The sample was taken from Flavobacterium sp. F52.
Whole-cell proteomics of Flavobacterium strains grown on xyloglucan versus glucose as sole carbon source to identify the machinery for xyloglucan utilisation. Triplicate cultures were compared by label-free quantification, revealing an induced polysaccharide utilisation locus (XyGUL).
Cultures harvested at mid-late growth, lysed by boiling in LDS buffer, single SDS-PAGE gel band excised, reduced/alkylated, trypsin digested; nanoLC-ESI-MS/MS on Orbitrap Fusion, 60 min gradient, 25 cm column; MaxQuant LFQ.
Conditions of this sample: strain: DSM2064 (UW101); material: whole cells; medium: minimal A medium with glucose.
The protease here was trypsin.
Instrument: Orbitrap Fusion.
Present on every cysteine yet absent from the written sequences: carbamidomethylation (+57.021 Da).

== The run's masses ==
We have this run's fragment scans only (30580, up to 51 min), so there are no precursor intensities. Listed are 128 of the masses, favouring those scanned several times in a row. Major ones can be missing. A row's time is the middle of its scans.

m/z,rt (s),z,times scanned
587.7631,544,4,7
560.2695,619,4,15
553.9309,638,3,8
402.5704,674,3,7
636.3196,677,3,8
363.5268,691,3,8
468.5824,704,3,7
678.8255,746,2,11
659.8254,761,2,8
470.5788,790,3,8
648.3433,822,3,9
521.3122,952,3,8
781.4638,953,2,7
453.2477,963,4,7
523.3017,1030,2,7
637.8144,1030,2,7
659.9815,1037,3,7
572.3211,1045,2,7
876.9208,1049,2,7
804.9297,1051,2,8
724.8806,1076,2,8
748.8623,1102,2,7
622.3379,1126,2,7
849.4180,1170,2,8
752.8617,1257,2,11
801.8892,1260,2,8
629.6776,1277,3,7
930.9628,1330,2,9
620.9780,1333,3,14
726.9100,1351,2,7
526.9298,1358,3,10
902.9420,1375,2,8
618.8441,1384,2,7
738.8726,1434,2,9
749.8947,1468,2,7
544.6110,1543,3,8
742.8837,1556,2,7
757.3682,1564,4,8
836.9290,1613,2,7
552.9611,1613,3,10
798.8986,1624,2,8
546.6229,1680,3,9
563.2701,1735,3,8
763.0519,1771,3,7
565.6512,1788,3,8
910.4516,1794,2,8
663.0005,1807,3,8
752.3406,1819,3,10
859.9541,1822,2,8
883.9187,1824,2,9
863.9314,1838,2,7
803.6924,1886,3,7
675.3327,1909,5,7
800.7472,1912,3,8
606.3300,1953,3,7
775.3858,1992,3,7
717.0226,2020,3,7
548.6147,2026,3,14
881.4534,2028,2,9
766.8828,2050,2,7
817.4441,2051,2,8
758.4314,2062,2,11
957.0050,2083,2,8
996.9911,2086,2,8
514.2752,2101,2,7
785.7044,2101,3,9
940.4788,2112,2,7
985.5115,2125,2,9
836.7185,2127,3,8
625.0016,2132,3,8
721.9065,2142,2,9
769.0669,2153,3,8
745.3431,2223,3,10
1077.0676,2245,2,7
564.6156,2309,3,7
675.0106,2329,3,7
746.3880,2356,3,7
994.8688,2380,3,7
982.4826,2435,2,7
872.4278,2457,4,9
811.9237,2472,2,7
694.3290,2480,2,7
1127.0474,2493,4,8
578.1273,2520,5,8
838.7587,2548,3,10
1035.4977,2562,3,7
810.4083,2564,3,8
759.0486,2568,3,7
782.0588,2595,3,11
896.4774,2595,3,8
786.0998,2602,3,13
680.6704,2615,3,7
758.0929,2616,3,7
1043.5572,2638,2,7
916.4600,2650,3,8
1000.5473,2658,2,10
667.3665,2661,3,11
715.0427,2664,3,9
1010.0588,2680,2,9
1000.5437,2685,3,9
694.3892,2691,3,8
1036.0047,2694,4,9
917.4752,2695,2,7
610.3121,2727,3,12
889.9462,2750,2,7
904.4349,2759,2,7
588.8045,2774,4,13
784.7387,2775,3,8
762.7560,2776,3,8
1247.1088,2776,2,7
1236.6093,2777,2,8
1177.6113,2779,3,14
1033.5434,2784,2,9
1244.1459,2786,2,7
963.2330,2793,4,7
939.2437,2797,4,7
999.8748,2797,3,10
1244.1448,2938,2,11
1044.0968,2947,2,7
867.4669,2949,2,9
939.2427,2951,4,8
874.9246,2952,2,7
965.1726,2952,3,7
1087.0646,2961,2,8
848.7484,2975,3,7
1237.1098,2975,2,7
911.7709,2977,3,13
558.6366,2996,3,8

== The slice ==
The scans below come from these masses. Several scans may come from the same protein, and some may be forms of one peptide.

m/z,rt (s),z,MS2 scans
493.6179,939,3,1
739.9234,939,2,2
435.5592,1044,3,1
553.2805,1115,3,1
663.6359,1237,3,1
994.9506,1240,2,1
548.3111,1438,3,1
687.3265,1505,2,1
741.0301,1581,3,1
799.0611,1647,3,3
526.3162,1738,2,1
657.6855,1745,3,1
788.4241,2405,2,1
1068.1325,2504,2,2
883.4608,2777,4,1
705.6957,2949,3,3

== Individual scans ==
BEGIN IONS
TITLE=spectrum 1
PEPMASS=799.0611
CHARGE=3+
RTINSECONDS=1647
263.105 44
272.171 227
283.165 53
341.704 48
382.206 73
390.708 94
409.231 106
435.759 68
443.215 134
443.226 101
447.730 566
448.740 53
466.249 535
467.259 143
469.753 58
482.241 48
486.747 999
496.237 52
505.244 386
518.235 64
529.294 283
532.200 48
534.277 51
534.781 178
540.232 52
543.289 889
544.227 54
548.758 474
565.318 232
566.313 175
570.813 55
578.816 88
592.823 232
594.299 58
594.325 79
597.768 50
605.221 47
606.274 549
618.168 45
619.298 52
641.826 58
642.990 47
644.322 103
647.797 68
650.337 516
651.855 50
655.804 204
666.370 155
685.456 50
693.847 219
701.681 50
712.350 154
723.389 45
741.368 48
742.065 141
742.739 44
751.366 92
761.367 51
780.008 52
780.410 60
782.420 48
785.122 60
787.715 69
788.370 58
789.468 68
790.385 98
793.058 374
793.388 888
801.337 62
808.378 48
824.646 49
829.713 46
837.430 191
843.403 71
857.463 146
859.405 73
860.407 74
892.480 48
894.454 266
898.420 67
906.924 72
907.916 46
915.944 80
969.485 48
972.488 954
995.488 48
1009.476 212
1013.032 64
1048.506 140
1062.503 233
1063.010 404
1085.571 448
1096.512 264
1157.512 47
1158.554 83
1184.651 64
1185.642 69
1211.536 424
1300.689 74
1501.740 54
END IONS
Candidates, best first:
  LANRPSAFDLVDSNGGNTVGHPR at M+1 (strong)
Labelled peaks:
* 272.171 = y2+
* 409.231 = y3+
* 466.249 = y4+
* 565.318 = y5+
* 283.165 = y5++
* 666.370 = y6+
* 780.410 = y7+
* 390.708 = y7++
* 837.430 = y8+
* 894.454 = y9+
* 447.730 = y9++
* 1048.506 = y20++
* 857.463 = b8+
* 972.488 = b9+
* 486.747 = b9++
* 1085.571 = b10+
* 543.289 = b10++
* 1184.651 = b11+
* 592.823 = b11++
* 650.337 = b12++
* 693.847 = b13++
* 496.237 = y10-NH3++
* 534.781 = b10-NH3++
* 641.826 = b12-NH3++
* 906.924 = b18-NH3++
* 793.058 = precursor-NH3+++
* 443.215 = DLVD internal
* 793.388 = precursor-NH3+++ iso1

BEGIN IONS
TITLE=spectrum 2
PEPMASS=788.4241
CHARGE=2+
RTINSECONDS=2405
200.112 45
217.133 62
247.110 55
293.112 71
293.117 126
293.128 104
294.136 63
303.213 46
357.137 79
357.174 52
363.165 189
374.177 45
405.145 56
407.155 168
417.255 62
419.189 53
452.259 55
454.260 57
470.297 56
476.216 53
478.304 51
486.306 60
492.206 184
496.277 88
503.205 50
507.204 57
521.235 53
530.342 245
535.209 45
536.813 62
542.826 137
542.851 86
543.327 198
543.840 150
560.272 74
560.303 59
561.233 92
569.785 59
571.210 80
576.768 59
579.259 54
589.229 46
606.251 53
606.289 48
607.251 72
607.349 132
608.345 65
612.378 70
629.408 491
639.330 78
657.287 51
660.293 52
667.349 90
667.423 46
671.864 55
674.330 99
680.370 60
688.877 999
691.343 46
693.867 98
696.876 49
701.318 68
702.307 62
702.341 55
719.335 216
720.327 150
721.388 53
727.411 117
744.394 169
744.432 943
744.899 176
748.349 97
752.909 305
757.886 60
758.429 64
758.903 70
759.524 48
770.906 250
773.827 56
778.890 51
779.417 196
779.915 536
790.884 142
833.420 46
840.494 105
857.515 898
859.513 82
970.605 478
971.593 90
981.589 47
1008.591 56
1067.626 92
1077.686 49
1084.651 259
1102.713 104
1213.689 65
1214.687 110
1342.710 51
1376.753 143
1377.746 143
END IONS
Candidates, best first:
  AQYENLLDVLNKR (very strong)
Labelled peaks:
* 303.213 = y2+
* 417.255 = y3+
* 530.342 = y4+
* 629.408 = y5+
* 744.432 = y6+
* 857.515 = y7+
* 970.605 = y8+
* 1084.651 = y9+
* 542.826 = y9++
* 1213.689 = y10+
* 607.349 = y10++
* 1376.753 = y11+
* 688.877 = y11++
* 752.909 = y12++
* 363.165 = b3+
* 492.206 = b4+
* 606.251 = b5+
* 719.335 = b6+
* 612.378 = y5-NH3+
* 727.411 = y6-NH3+
* 840.494 = y7-NH3+
* 1067.626 = y9-NH3+
* 680.370 = y11-NH3++
* 744.394 = y12-NH3++
* 589.229 = b5-NH3+
* 701.318 = b6-H2O+
* 702.307 = b6-NH3+
* 691.343 = a6+
* 779.417 = precursor-H2O++
* 779.915 = precursor-NH3++
* 293.112 = YE internal
* 357.174 = ENL internal
* 407.155 = YEN internal
* 744.899 = y12-NH3++ iso1
* 1377.746 = y11+ iso1

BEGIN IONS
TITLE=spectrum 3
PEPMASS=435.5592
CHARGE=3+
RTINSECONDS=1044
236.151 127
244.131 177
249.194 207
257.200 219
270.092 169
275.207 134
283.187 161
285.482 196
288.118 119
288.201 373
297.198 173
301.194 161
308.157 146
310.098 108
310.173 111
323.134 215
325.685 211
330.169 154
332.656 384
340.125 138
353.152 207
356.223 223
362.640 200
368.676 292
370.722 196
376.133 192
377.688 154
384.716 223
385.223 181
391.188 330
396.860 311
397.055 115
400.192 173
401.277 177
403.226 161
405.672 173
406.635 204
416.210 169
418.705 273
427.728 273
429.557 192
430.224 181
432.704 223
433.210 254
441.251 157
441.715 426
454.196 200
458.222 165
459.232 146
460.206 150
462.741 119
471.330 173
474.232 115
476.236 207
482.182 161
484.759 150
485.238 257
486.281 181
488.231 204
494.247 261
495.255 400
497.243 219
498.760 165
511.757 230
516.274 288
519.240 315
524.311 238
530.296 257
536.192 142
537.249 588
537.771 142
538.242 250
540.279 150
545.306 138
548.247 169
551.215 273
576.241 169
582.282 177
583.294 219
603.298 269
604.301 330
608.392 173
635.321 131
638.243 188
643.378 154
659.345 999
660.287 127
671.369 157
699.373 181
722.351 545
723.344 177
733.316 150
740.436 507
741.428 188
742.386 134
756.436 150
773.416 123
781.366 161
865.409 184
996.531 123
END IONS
Candidates, best first:
  ENRHPFTLYK (strong)
Labelled peaks:
* 310.173 = y2+
* 524.311 = y4+
* 671.369 = y5+
* 384.716 = y6++
* 400.192 = b3+
* 537.249 = b4+
* 781.366 = b6+
* 391.188 = b6++
* 441.715 = b7++
* 519.240 = b4-H2O+
* 432.704 = b7-H2O++
* 429.557 = precursor-H2O+++

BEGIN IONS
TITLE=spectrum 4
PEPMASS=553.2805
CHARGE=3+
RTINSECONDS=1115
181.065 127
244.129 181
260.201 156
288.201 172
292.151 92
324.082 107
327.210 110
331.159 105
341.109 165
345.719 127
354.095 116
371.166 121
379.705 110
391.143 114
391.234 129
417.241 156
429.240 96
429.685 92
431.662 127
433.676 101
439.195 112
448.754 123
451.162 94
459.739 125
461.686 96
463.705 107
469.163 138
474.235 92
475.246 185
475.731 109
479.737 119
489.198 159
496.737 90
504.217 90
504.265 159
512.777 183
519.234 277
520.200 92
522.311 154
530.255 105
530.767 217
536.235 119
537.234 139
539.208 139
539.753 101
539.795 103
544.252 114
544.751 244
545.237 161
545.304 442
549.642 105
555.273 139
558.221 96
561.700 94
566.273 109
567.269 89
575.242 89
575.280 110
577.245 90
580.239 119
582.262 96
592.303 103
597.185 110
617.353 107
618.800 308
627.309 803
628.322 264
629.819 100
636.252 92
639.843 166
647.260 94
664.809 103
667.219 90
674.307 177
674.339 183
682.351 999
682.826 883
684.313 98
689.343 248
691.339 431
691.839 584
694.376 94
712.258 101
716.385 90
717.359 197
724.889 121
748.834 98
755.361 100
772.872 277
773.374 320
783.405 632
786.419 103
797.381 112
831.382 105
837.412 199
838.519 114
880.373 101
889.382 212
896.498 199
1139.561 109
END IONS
Candidates, best first:
  LYQNDQITHQELR (very strong)
Labelled peaks:
* 288.201 = y2+
* 417.241 = y3+
* 545.304 = y4+
* 682.351 = y5+
* 783.405 = y6+
* 896.498 = y7+
* 448.754 = y7++
* 512.777 = y8++
* 1139.561 = y9+
* 627.309 = y10++
* 691.339 = y11++
* 772.872 = y12++
* 504.265 = y8-NH3++
* 618.800 = y10-NH3++
* 682.826 = y11-NH3++
* 691.839 = y11++ iso1
* 773.374 = y12++ iso1

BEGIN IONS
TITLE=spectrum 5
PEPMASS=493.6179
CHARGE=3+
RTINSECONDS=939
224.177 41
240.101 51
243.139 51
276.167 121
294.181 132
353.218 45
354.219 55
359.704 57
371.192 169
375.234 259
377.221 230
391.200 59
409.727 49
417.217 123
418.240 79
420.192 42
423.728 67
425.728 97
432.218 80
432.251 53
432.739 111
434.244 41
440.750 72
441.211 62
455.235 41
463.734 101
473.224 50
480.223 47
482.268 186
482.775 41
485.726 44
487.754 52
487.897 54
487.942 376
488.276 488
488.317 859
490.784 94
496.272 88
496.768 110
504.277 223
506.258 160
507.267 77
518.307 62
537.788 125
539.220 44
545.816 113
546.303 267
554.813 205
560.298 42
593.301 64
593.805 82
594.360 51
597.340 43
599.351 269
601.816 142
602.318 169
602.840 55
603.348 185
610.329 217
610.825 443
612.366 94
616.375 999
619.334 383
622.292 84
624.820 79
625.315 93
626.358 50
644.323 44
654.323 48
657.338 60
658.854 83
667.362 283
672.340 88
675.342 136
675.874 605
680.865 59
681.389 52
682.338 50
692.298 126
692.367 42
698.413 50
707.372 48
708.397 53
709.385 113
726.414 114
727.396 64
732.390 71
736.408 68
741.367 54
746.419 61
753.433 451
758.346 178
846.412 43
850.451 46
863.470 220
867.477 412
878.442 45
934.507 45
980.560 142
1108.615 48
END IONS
Candidates, best first:
  KLEQINHQLVTR (very strong)
Labelled peaks:
* 276.167 = y2+
* 375.234 = y3+
* 488.317 = y4+
* 616.375 = y5+
* 753.433 = y6+
* 377.221 = y6++
* 867.477 = y7+
* 434.244 = y7++
* 980.560 = y8+
* 490.784 = y8++
* 1108.615 = y9+
* 554.813 = y9++
* 619.334 = y10++
* 675.874 = y11++
* 612.366 = b5+
* 726.414 = b6+
* 863.470 = b7+
* 496.272 = b8++
* 599.351 = y5-NH3+
* 736.408 = y6-NH3+
* 850.451 = y7-NH3+
* 425.728 = y7-NH3++
* 546.303 = y9-NH3++
* 610.329 = y10-H2O++
* 610.825 = y10-NH3++
* 667.362 = y11-NH3++
* 224.177 = b2-H2O+
* 353.218 = b3-H2O+
* 594.360 = b5-H2O+
* 708.397 = b6-H2O+
* 709.385 = b6-NH3+
* 423.728 = b7-NH3++
* 487.754 = b8-NH3++
* 698.413 = a6+
* 487.942 = precursor-NH3+++
* 371.192 = LEQ internal
* 488.276 = precursor-NH3+++ iso1

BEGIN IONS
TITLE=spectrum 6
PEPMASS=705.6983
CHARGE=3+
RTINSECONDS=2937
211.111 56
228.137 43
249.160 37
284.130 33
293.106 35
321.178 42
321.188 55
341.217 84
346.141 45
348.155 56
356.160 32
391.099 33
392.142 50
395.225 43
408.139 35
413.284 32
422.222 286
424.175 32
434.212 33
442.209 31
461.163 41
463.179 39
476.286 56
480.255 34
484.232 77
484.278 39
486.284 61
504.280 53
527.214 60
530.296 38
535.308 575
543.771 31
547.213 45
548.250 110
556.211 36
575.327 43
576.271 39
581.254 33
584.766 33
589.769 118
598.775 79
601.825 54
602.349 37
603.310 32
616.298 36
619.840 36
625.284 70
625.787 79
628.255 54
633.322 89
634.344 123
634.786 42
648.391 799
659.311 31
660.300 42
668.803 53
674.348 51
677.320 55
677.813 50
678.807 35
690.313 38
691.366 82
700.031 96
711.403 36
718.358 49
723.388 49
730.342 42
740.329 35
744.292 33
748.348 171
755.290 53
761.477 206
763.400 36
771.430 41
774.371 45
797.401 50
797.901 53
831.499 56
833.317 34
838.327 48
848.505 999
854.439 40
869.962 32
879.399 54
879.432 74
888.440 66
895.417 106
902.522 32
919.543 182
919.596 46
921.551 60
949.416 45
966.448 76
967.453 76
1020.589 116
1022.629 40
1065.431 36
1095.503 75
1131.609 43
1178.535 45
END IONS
Candidates, best first:
  LNIYEDFAETASIILTSSK (very strong)
Labelled peaks:
* 321.178 = y3+
* 422.222 = y4+
* 535.308 = y5+
* 648.391 = y6+
* 761.477 = y7+
* 848.505 = y8+
* 919.543 = y9+
* 1020.589 = y10+
* 575.327 = y11++
* 228.137 = b2+
* 341.217 = b3+
* 504.280 = b4+
* 633.322 = b5+
* 748.348 = b6+
* 895.417 = b7+
* 966.448 = b8+
* 1095.503 = b9+
* 902.522 = y9-NH3+
* 1131.609 = y11-H2O+
* 601.825 = y12-H2O++
* 797.401 = y15-H2O++
* 797.901 = y15-NH3++
* 879.432 = y16-NH3++
* 616.298 = b5-NH3+
* 730.342 = b6-H2O+
* 949.416 = b8-NH3+
* 1178.535 = b10-H2O+
* 476.286 = a4+
* 700.031 = precursor-NH3+++
* 348.155 = FAE internal
* 392.142 = EDF internal
* 408.139 = YED internal
* 463.179 = EDFA internal
* 967.453 = b8+ iso1

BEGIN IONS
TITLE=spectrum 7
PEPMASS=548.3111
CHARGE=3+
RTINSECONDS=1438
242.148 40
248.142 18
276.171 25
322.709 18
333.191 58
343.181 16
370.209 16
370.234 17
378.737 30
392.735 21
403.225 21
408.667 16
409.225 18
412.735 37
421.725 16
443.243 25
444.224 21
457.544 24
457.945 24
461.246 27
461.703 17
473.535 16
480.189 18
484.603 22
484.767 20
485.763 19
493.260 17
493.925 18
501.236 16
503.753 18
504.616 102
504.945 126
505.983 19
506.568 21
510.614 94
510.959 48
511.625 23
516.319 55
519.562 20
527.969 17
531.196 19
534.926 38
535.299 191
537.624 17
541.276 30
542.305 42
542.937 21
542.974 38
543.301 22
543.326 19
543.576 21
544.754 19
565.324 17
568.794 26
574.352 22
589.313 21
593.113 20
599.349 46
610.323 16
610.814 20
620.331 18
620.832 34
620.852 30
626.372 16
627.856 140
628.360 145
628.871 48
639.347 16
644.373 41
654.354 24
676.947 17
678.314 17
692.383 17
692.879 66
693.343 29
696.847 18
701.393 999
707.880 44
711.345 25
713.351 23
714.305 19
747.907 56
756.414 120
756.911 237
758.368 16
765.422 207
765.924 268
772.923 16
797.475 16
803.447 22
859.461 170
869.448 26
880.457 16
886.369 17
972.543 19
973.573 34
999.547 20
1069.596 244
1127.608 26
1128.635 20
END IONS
Candidates, best first:
  IQFGKPIGGTQLQQK (very strong)
Labelled peaks:
* 403.225 = y3+
* 516.319 = y4+
* 644.373 = y5+
* 859.461 = y8+
* 972.543 = y9+
* 1069.596 = y10+
* 535.299 = y10++
* 599.349 = y11++
* 627.856 = y12++
* 701.393 = y13++
* 765.422 = y14++
* 510.614 = y14+++
* 242.148 = b2+
* 392.735 = b7++
* 999.547 = b10+
* 1127.608 = b11+
* 620.852 = b12++
* 421.725 = y8-NH3++
* 692.383 = y13-H2O++
* 692.879 = y13-NH3++
* 756.414 = y14-H2O++
* 756.911 = y14-NH3++
* 654.354 = b6-NH3+
* 412.735 = b8-NH3++
* 542.305 = precursor-H2O+++
* 333.191 = FGK internal
* 370.209 = QLQ internal
* 461.246 = QFGK internal
* 628.360 = y12++ iso1
* 765.924 = y14++ iso1

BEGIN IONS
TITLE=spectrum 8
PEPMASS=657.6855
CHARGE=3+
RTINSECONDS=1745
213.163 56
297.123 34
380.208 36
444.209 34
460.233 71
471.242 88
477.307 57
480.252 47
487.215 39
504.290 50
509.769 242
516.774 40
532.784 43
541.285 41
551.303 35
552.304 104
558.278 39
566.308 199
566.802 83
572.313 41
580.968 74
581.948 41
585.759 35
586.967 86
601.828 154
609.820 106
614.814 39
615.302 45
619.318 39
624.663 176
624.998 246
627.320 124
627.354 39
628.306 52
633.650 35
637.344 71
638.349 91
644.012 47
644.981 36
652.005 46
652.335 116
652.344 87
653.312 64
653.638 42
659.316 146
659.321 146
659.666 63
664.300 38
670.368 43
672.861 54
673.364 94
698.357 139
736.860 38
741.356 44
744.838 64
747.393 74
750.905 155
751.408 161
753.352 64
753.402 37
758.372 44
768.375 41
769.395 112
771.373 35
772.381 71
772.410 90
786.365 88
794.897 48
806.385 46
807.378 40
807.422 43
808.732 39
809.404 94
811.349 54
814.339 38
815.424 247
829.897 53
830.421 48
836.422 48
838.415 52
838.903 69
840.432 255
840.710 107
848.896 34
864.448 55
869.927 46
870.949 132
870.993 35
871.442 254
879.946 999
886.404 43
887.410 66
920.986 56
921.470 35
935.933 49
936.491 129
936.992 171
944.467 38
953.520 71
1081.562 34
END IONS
Candidates, best first:
  VIEEGKPHQIAAAFTFGR (very strong)
Labelled peaks:
* 480.252 = y4+
* 627.320 = y5+
* 698.357 = y6+
* 769.395 = y7+
* 840.432 = y8+
* 953.520 = y9+
* 1081.562 = y10+
* 541.285 = y10++
* 609.820 = y11++
* 750.905 = y14++
* 815.424 = y15++
* 879.946 = y16++
* 586.967 = y16+++
* 936.491 = y17++
* 624.663 = y17+++
* 471.242 = b4+
* 753.402 = b7+
* 509.769 = b9++
* 566.308 = b10++
* 601.828 = b11++
* 637.344 = b12++
* 672.861 = b13++
* 532.784 = y10-NH3++
* 870.949 = y16-H2O++
* 871.442 = y16-NH3++
* 638.349 = b6-H2O+
* 652.005 = precursor-NH3+++
* 444.209 = EEGK internal
* 624.998 = y17+++ iso1
* 652.344 = precursor-NH3+++ iso1
* 751.408 = y14++ iso1
* 936.992 = y17++ iso1

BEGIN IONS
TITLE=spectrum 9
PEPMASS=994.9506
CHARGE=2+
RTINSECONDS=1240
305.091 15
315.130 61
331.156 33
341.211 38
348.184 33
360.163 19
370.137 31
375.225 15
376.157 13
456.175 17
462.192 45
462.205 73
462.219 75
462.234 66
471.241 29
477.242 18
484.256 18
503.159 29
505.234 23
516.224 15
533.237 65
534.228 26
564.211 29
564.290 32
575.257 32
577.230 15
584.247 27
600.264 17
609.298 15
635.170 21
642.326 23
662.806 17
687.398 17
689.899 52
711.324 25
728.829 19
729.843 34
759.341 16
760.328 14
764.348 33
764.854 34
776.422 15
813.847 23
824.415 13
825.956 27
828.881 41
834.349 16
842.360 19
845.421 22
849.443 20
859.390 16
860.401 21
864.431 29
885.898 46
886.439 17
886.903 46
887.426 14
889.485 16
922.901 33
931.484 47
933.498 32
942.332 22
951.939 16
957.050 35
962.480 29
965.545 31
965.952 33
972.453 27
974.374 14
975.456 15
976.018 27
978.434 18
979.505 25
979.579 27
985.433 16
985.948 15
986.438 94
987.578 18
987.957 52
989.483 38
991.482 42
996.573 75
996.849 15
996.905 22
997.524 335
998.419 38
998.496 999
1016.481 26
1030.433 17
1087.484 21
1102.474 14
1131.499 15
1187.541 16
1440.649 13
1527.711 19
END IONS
Candidates, best first:
  AFGGEAPEKQDSYFNNSK (very strong)
Labelled peaks:
* 348.184 = y3+
* 462.234 = y4+
* 609.298 = y5+
* 859.390 = y7+
* 1102.474 = y9+
* 728.829 = y12++
* 1527.711 = y13+
* 828.881 = y14++
* 885.898 = y16++
* 462.205 = b5+
* 533.237 = b6+
* 759.341 = b8+
* 887.426 = b9+
* 764.348 = b14++
* 331.156 = y3-NH3+
* 842.360 = y7-NH3+
* 600.264 = b12-H2O++
* 985.948 = precursor-H2O++
* 986.438 = precursor-NH3++
* 764.854 = b14++ iso1

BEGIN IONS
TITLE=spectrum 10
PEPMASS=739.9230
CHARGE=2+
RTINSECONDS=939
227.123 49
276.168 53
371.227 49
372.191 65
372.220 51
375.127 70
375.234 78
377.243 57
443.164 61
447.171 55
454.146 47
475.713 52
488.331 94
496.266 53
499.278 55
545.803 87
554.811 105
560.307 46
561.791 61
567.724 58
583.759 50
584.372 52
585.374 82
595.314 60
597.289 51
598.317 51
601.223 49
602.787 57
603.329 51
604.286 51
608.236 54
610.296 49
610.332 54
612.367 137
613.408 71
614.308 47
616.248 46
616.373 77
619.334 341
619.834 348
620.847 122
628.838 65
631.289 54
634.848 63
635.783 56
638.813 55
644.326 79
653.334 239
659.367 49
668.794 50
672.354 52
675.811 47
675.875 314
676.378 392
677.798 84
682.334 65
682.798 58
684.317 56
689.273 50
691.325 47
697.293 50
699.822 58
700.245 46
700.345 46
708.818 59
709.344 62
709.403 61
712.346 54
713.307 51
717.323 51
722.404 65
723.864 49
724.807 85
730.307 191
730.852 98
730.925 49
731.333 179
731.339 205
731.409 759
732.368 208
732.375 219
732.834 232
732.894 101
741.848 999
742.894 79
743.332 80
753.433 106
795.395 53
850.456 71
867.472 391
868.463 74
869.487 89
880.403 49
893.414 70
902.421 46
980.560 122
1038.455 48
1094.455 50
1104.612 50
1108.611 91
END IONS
Same neutral mass as scan 5, at another charge and at about the same time. Recurring here: that scan's y5+, y6+, y7+, y8+, y9+, y9++, y10++ and y11++.
Candidates, best first:
  KLEQINHQLVTR (very strong)
Labelled peaks:
* 276.168 = y2+
* 375.234 = y3+
* 616.373 = y5+
* 753.433 = y6+
* 867.472 = y7+
* 980.560 = y8+
* 1108.611 = y9+
* 554.811 = y9++
* 619.334 = y10++
* 675.875 = y11++
* 371.227 = b3+
* 499.278 = b4+
* 612.367 = b5+
* 496.266 = b8++
* 1104.612 = b9+
* 850.456 = y7-NH3+
* 545.803 = y9-H2O++
* 610.332 = y10-H2O++
* 584.372 = a5+
* 730.925 = precursor-H2O++
* 731.409 = precursor-NH3++
* 619.834 = y10++ iso1
* 676.378 = y11++ iso1

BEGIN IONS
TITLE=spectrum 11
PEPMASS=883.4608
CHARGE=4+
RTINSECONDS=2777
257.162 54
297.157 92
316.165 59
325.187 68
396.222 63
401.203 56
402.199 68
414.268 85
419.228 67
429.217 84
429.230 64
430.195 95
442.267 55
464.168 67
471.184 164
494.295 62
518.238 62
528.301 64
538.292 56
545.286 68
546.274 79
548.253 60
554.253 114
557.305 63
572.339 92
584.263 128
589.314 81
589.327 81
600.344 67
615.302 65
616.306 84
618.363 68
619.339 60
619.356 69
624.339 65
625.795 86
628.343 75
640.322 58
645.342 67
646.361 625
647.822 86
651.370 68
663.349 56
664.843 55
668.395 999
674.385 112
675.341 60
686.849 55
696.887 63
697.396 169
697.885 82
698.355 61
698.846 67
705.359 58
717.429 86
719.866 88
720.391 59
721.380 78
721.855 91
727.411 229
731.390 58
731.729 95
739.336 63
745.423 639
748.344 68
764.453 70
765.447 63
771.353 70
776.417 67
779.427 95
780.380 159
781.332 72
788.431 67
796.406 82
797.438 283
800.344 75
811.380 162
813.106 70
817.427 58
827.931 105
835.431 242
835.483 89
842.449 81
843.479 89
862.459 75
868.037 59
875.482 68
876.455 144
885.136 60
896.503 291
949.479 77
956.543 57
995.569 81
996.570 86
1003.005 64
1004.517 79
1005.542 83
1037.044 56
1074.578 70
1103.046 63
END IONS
Candidates, best first:
  FGVAASLVPGSNDLINMSFAFTPAGAVVEPPVEVK (weak)
Labelled peaks:
* 668.395 = y6+
* 797.438 = y7+
* 896.503 = y8+
* 995.569 = y9+
* 696.887 = y14++
* 646.361 = b7+
* 745.423 = b8+
* 651.370 = y6-NH3+
* 779.427 = y7-H2O+
* 589.327 = y12-NH3++
* 628.343 = b7-H2O+
* 727.411 = b8-H2O+
* 618.363 = a7+
* 717.429 = a8+
* 297.157 = PAGA internal
* 396.222 = PAGAV internal
* 430.195 = SNDL internal
* 471.184 = PGSND internal
* 584.263 = PGSNDL internal
* 996.570 = y9+ iso1

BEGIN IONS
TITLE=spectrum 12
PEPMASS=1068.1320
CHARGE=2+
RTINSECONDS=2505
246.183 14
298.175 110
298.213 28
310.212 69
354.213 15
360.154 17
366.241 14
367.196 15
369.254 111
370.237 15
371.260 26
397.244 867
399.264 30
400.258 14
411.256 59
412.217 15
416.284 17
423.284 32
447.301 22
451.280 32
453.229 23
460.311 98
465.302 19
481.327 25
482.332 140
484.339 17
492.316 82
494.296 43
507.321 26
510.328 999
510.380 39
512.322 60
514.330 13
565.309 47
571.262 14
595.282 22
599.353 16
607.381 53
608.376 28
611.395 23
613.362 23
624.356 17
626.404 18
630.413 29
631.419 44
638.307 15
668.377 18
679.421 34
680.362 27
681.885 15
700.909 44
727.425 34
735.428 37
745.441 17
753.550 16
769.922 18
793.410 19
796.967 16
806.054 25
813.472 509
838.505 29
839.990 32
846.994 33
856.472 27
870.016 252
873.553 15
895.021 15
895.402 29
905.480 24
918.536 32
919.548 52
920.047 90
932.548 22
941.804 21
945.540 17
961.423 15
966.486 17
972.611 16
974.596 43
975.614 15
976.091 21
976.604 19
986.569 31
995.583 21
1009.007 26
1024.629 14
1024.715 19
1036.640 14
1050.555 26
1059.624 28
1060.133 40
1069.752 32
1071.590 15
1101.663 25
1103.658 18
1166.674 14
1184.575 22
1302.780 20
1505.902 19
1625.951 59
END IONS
Candidates, best first:
  SPIVIPAGVTVEVKDGIITVK (very strong)
Labelled peaks:
* 246.183 = y2+
* 460.311 = y4+
* 630.413 = y6+
* 745.441 = y7+
* 873.553 = y8+
* 972.611 = y9+
* 1101.663 = y10+
* 700.909 = y13++
* 1625.951 = y16+
* 813.472 = y16++
* 870.016 = y17++
* 919.548 = y18++
* 976.091 = y19++
* 1024.629 = y20++
* 298.175 = b3+
* 397.244 = b4+
* 510.328 = b5+
* 607.381 = b6+
* 735.428 = b8+
* 895.021 = b18++
* 945.540 = b19++
* 727.425 = y7-H2O+
* 492.316 = b5-H2O+
* 986.569 = b20-NH3++
* 482.332 = a5+
* 1059.624 = precursor-NH3++
* 310.212 = PIV internal
* 920.047 = y18++ iso1
* 1060.133 = precursor-NH3++ iso1

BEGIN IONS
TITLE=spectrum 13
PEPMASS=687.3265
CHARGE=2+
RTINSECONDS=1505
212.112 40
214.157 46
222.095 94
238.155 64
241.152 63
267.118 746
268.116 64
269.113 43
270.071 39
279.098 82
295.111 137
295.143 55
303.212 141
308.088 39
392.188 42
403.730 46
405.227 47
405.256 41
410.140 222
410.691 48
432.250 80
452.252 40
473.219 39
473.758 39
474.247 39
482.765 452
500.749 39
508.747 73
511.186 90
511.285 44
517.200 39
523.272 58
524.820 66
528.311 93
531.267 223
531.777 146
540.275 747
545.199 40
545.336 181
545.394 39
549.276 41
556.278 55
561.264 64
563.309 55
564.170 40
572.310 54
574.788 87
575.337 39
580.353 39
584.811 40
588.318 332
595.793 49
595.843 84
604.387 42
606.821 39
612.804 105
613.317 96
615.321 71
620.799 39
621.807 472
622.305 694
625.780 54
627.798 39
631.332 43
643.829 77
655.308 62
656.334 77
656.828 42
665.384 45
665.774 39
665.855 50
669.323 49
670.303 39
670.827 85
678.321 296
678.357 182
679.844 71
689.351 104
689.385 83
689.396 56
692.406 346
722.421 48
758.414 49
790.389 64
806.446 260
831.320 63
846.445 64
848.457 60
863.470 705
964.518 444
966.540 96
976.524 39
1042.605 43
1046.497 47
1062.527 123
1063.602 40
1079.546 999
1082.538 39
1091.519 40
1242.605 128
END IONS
Candidates, best first:
  MYDTGNFLEKR (very strong)
Labelled peaks:
* 303.212 = y2+
* 432.250 = y3+
* 545.336 = y4+
* 692.406 = y5+
* 806.446 = y6+
* 403.730 = y6++
* 863.470 = y7+
* 964.518 = y8+
* 482.765 = y8++
* 1079.546 = y9+
* 540.275 = y9++
* 1242.605 = y10+
* 621.807 = y10++
* 295.111 = b2+
* 410.140 = b3+
* 511.186 = b4+
* 528.311 = y4-NH3+
* 846.445 = y7-NH3+
* 473.758 = y8-H2O++
* 474.247 = y8-NH3++
* 1062.527 = y9-NH3+
* 531.267 = y9-H2O++
* 612.804 = y10-H2O++
* 267.118 = a2+
* 678.321 = precursor-H2O++
* 279.098 = YD internal
* 622.305 = y10++ iso1

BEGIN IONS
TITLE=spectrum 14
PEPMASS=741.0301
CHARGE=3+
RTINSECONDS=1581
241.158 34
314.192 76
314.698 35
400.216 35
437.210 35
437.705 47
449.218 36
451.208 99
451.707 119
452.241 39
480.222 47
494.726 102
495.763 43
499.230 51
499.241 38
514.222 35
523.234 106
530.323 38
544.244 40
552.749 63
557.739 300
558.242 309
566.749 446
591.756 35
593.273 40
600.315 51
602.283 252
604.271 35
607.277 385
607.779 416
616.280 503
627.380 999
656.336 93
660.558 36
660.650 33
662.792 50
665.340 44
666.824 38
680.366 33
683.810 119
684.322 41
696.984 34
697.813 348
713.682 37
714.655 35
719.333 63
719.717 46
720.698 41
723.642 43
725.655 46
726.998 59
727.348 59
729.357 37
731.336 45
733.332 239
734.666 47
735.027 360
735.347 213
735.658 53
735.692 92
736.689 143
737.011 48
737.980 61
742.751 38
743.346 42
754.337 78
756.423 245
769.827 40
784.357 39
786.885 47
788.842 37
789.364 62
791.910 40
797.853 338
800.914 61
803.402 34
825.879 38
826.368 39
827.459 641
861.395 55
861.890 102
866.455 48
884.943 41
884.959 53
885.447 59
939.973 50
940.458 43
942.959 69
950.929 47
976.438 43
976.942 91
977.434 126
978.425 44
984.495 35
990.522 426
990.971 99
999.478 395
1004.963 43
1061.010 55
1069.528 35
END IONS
Candidates, best first:
  GGDLHHHFSGSVYAEPLLER (very strong)
Labelled peaks:
* 530.323 = y4+
* 627.380 = y5+
* 314.192 = y5++
* 756.423 = y6+
* 827.459 = y7+
* 990.522 = y8+
* 495.763 = y8++
* 939.973 = y16++
* 480.222 = b5+
* 754.337 = b7+
* 451.208 = b8++
* 494.726 = b9++
* 523.234 = b10++
* 566.749 = b11++
* 616.280 = b12++
* 697.813 = b13++
* 733.332 = b14++
* 797.853 = b15++
* 400.216 = y3-NH3+
* 514.222 = b10-H2O++
* 557.739 = b11-H2O++
* 607.277 = b12-H2O++
* 788.842 = b15-H2O++
* 735.027 = precursor-H2O+++
* 735.347 = precursor-NH3+++
* 558.242 = b11-H2O++ iso1
* 607.779 = b12-H2O++ iso1

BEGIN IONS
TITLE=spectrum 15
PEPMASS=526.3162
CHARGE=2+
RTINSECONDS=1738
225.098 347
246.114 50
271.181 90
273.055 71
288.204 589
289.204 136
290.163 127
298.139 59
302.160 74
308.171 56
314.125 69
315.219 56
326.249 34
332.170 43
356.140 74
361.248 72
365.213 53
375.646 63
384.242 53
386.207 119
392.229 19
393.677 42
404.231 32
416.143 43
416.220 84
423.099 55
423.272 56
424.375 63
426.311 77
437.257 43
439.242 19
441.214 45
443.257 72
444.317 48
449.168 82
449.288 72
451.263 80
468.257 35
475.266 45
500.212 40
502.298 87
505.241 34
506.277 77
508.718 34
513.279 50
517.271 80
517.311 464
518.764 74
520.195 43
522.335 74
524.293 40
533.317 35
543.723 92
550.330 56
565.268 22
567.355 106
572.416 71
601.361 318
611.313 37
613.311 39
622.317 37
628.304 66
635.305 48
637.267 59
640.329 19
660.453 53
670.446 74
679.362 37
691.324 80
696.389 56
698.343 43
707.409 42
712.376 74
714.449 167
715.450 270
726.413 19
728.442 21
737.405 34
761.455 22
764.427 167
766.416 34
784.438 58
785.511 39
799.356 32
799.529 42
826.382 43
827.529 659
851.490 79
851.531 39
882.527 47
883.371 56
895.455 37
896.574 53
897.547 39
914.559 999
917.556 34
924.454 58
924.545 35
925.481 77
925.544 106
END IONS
Candidates, best first:
  HSLIVVDLR (very strong)
Labelled peaks:
* 288.204 = y2+
* 502.298 = y4+
* 601.361 = y5+
* 714.449 = y6+
* 827.529 = y7+
* 914.559 = y8+
* 225.098 = b2+
* 451.263 = b4+
* 550.330 = b5+
* 764.427 = b7+
* 271.181 = y2-NH3+
* 386.207 = y3-NH3+
* 896.574 = y8-H2O+
* 897.547 = y8-NH3+
* 423.272 = a4+
* 522.335 = a5+
* 517.311 = precursor-H2O++

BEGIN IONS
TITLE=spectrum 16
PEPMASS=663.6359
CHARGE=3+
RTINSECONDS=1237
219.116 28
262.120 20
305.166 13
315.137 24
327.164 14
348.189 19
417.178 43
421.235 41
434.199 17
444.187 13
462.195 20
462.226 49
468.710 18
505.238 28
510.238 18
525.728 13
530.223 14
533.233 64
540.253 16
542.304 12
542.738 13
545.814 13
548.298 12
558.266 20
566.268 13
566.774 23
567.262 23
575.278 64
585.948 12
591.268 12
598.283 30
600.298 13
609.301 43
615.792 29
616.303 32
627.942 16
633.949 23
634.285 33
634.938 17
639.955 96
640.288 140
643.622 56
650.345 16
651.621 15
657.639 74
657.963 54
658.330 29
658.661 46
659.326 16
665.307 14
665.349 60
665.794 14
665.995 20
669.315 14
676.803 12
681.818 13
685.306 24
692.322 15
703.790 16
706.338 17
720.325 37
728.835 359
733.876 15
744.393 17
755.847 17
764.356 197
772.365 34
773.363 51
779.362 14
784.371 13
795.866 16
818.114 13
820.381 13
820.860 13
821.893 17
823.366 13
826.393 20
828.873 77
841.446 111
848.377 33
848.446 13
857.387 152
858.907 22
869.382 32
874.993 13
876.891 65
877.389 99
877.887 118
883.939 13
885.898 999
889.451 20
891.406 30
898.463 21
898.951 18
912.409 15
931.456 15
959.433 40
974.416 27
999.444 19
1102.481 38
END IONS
Same neutral mass as scan 9, at another charge and at about the same time. Shared peaks include scan 9's b14++, y3+, y4+, y5+, y9+, y12++, y14++ and y16++.
Candidates, best first:
  AFGGEAPEKQDSYFNNSK (very strong)
Labelled peaks:
* 348.189 = y3+
* 462.226 = y4+
* 609.301 = y5+
* 772.365 = y6+
* 974.416 = y8+
* 1102.481 = y9+
* 615.792 = y10++
* 728.835 = y12++
* 828.873 = y14++
* 857.387 = y15++
* 885.898 = y16++
* 959.433 = y17++
* 639.955 = y17+++
* 219.116 = b2+
* 462.195 = b5+
* 533.233 = b6+
* 764.356 = b14++
* 542.738 = y9-H2O++
* 720.325 = y12-NH3++
* 755.847 = y13-NH3++
* 820.381 = y14-NH3++
* 848.377 = y15-H2O++
* 876.891 = y16-H2O++
* 877.389 = y16-NH3++
* 444.187 = b5-H2O+
* 869.382 = b16-H2O++
* 505.238 = a6+
* 657.639 = precursor-H2O+++
* 657.963 = precursor-NH3+++
* 262.120 = FN internal
* 598.283 = PEKQD internal
* 640.288 = y17+++ iso1
* 877.887 = y16-NH3++ iso1

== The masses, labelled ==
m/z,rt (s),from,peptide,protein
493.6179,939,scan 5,KLEQINHQLVTR,-
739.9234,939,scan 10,KLEQINHQLVTR,-
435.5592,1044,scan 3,ENRHPFTLYK,adenosine deaminase (A0ABY0LFR3)
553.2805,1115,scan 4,LYQNDQITHQELR,-
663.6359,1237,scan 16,AFGGEAPEKQDSYFNNSK,-
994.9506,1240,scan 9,AFGGEAPEKQDSYFNNSK,-
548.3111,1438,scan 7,IQFGKPIGGTQLQQK,glutaryl-CoA dehydrogenase (ETF) (A0A444W2W1)
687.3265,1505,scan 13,MYDTGNFLEKR,-
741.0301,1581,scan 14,GGDLHHHFSGSVYAEPLLER,adenosine deaminase (A0ABY0LFR3)
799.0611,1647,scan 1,LANRPSAFDLVDSNGGNTVGHPR at M+1,-
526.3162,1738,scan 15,HSLIVVDLR,-
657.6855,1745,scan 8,VIEEGKPHQIAAAFTFGR,-
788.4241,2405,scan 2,AQYENLLDVLNKR,-
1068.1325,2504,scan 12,SPIVIPAGVTVEVKDGIITVK,-
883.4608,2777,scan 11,FGVAASLVPGSNDLINMSFAFTPAGAVVEPPVEVK (uncertain),-
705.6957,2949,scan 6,LNIYEDFAETASIILTSSK,-

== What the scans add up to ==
- Scans 3 and 14: 2 peptides of adenosine deaminase (SAMN02927916_1190, A0ABY0LFR3, Flavobacterium anhuiense). These scans cover residues 45-64 and 383-392 of its 471 residues.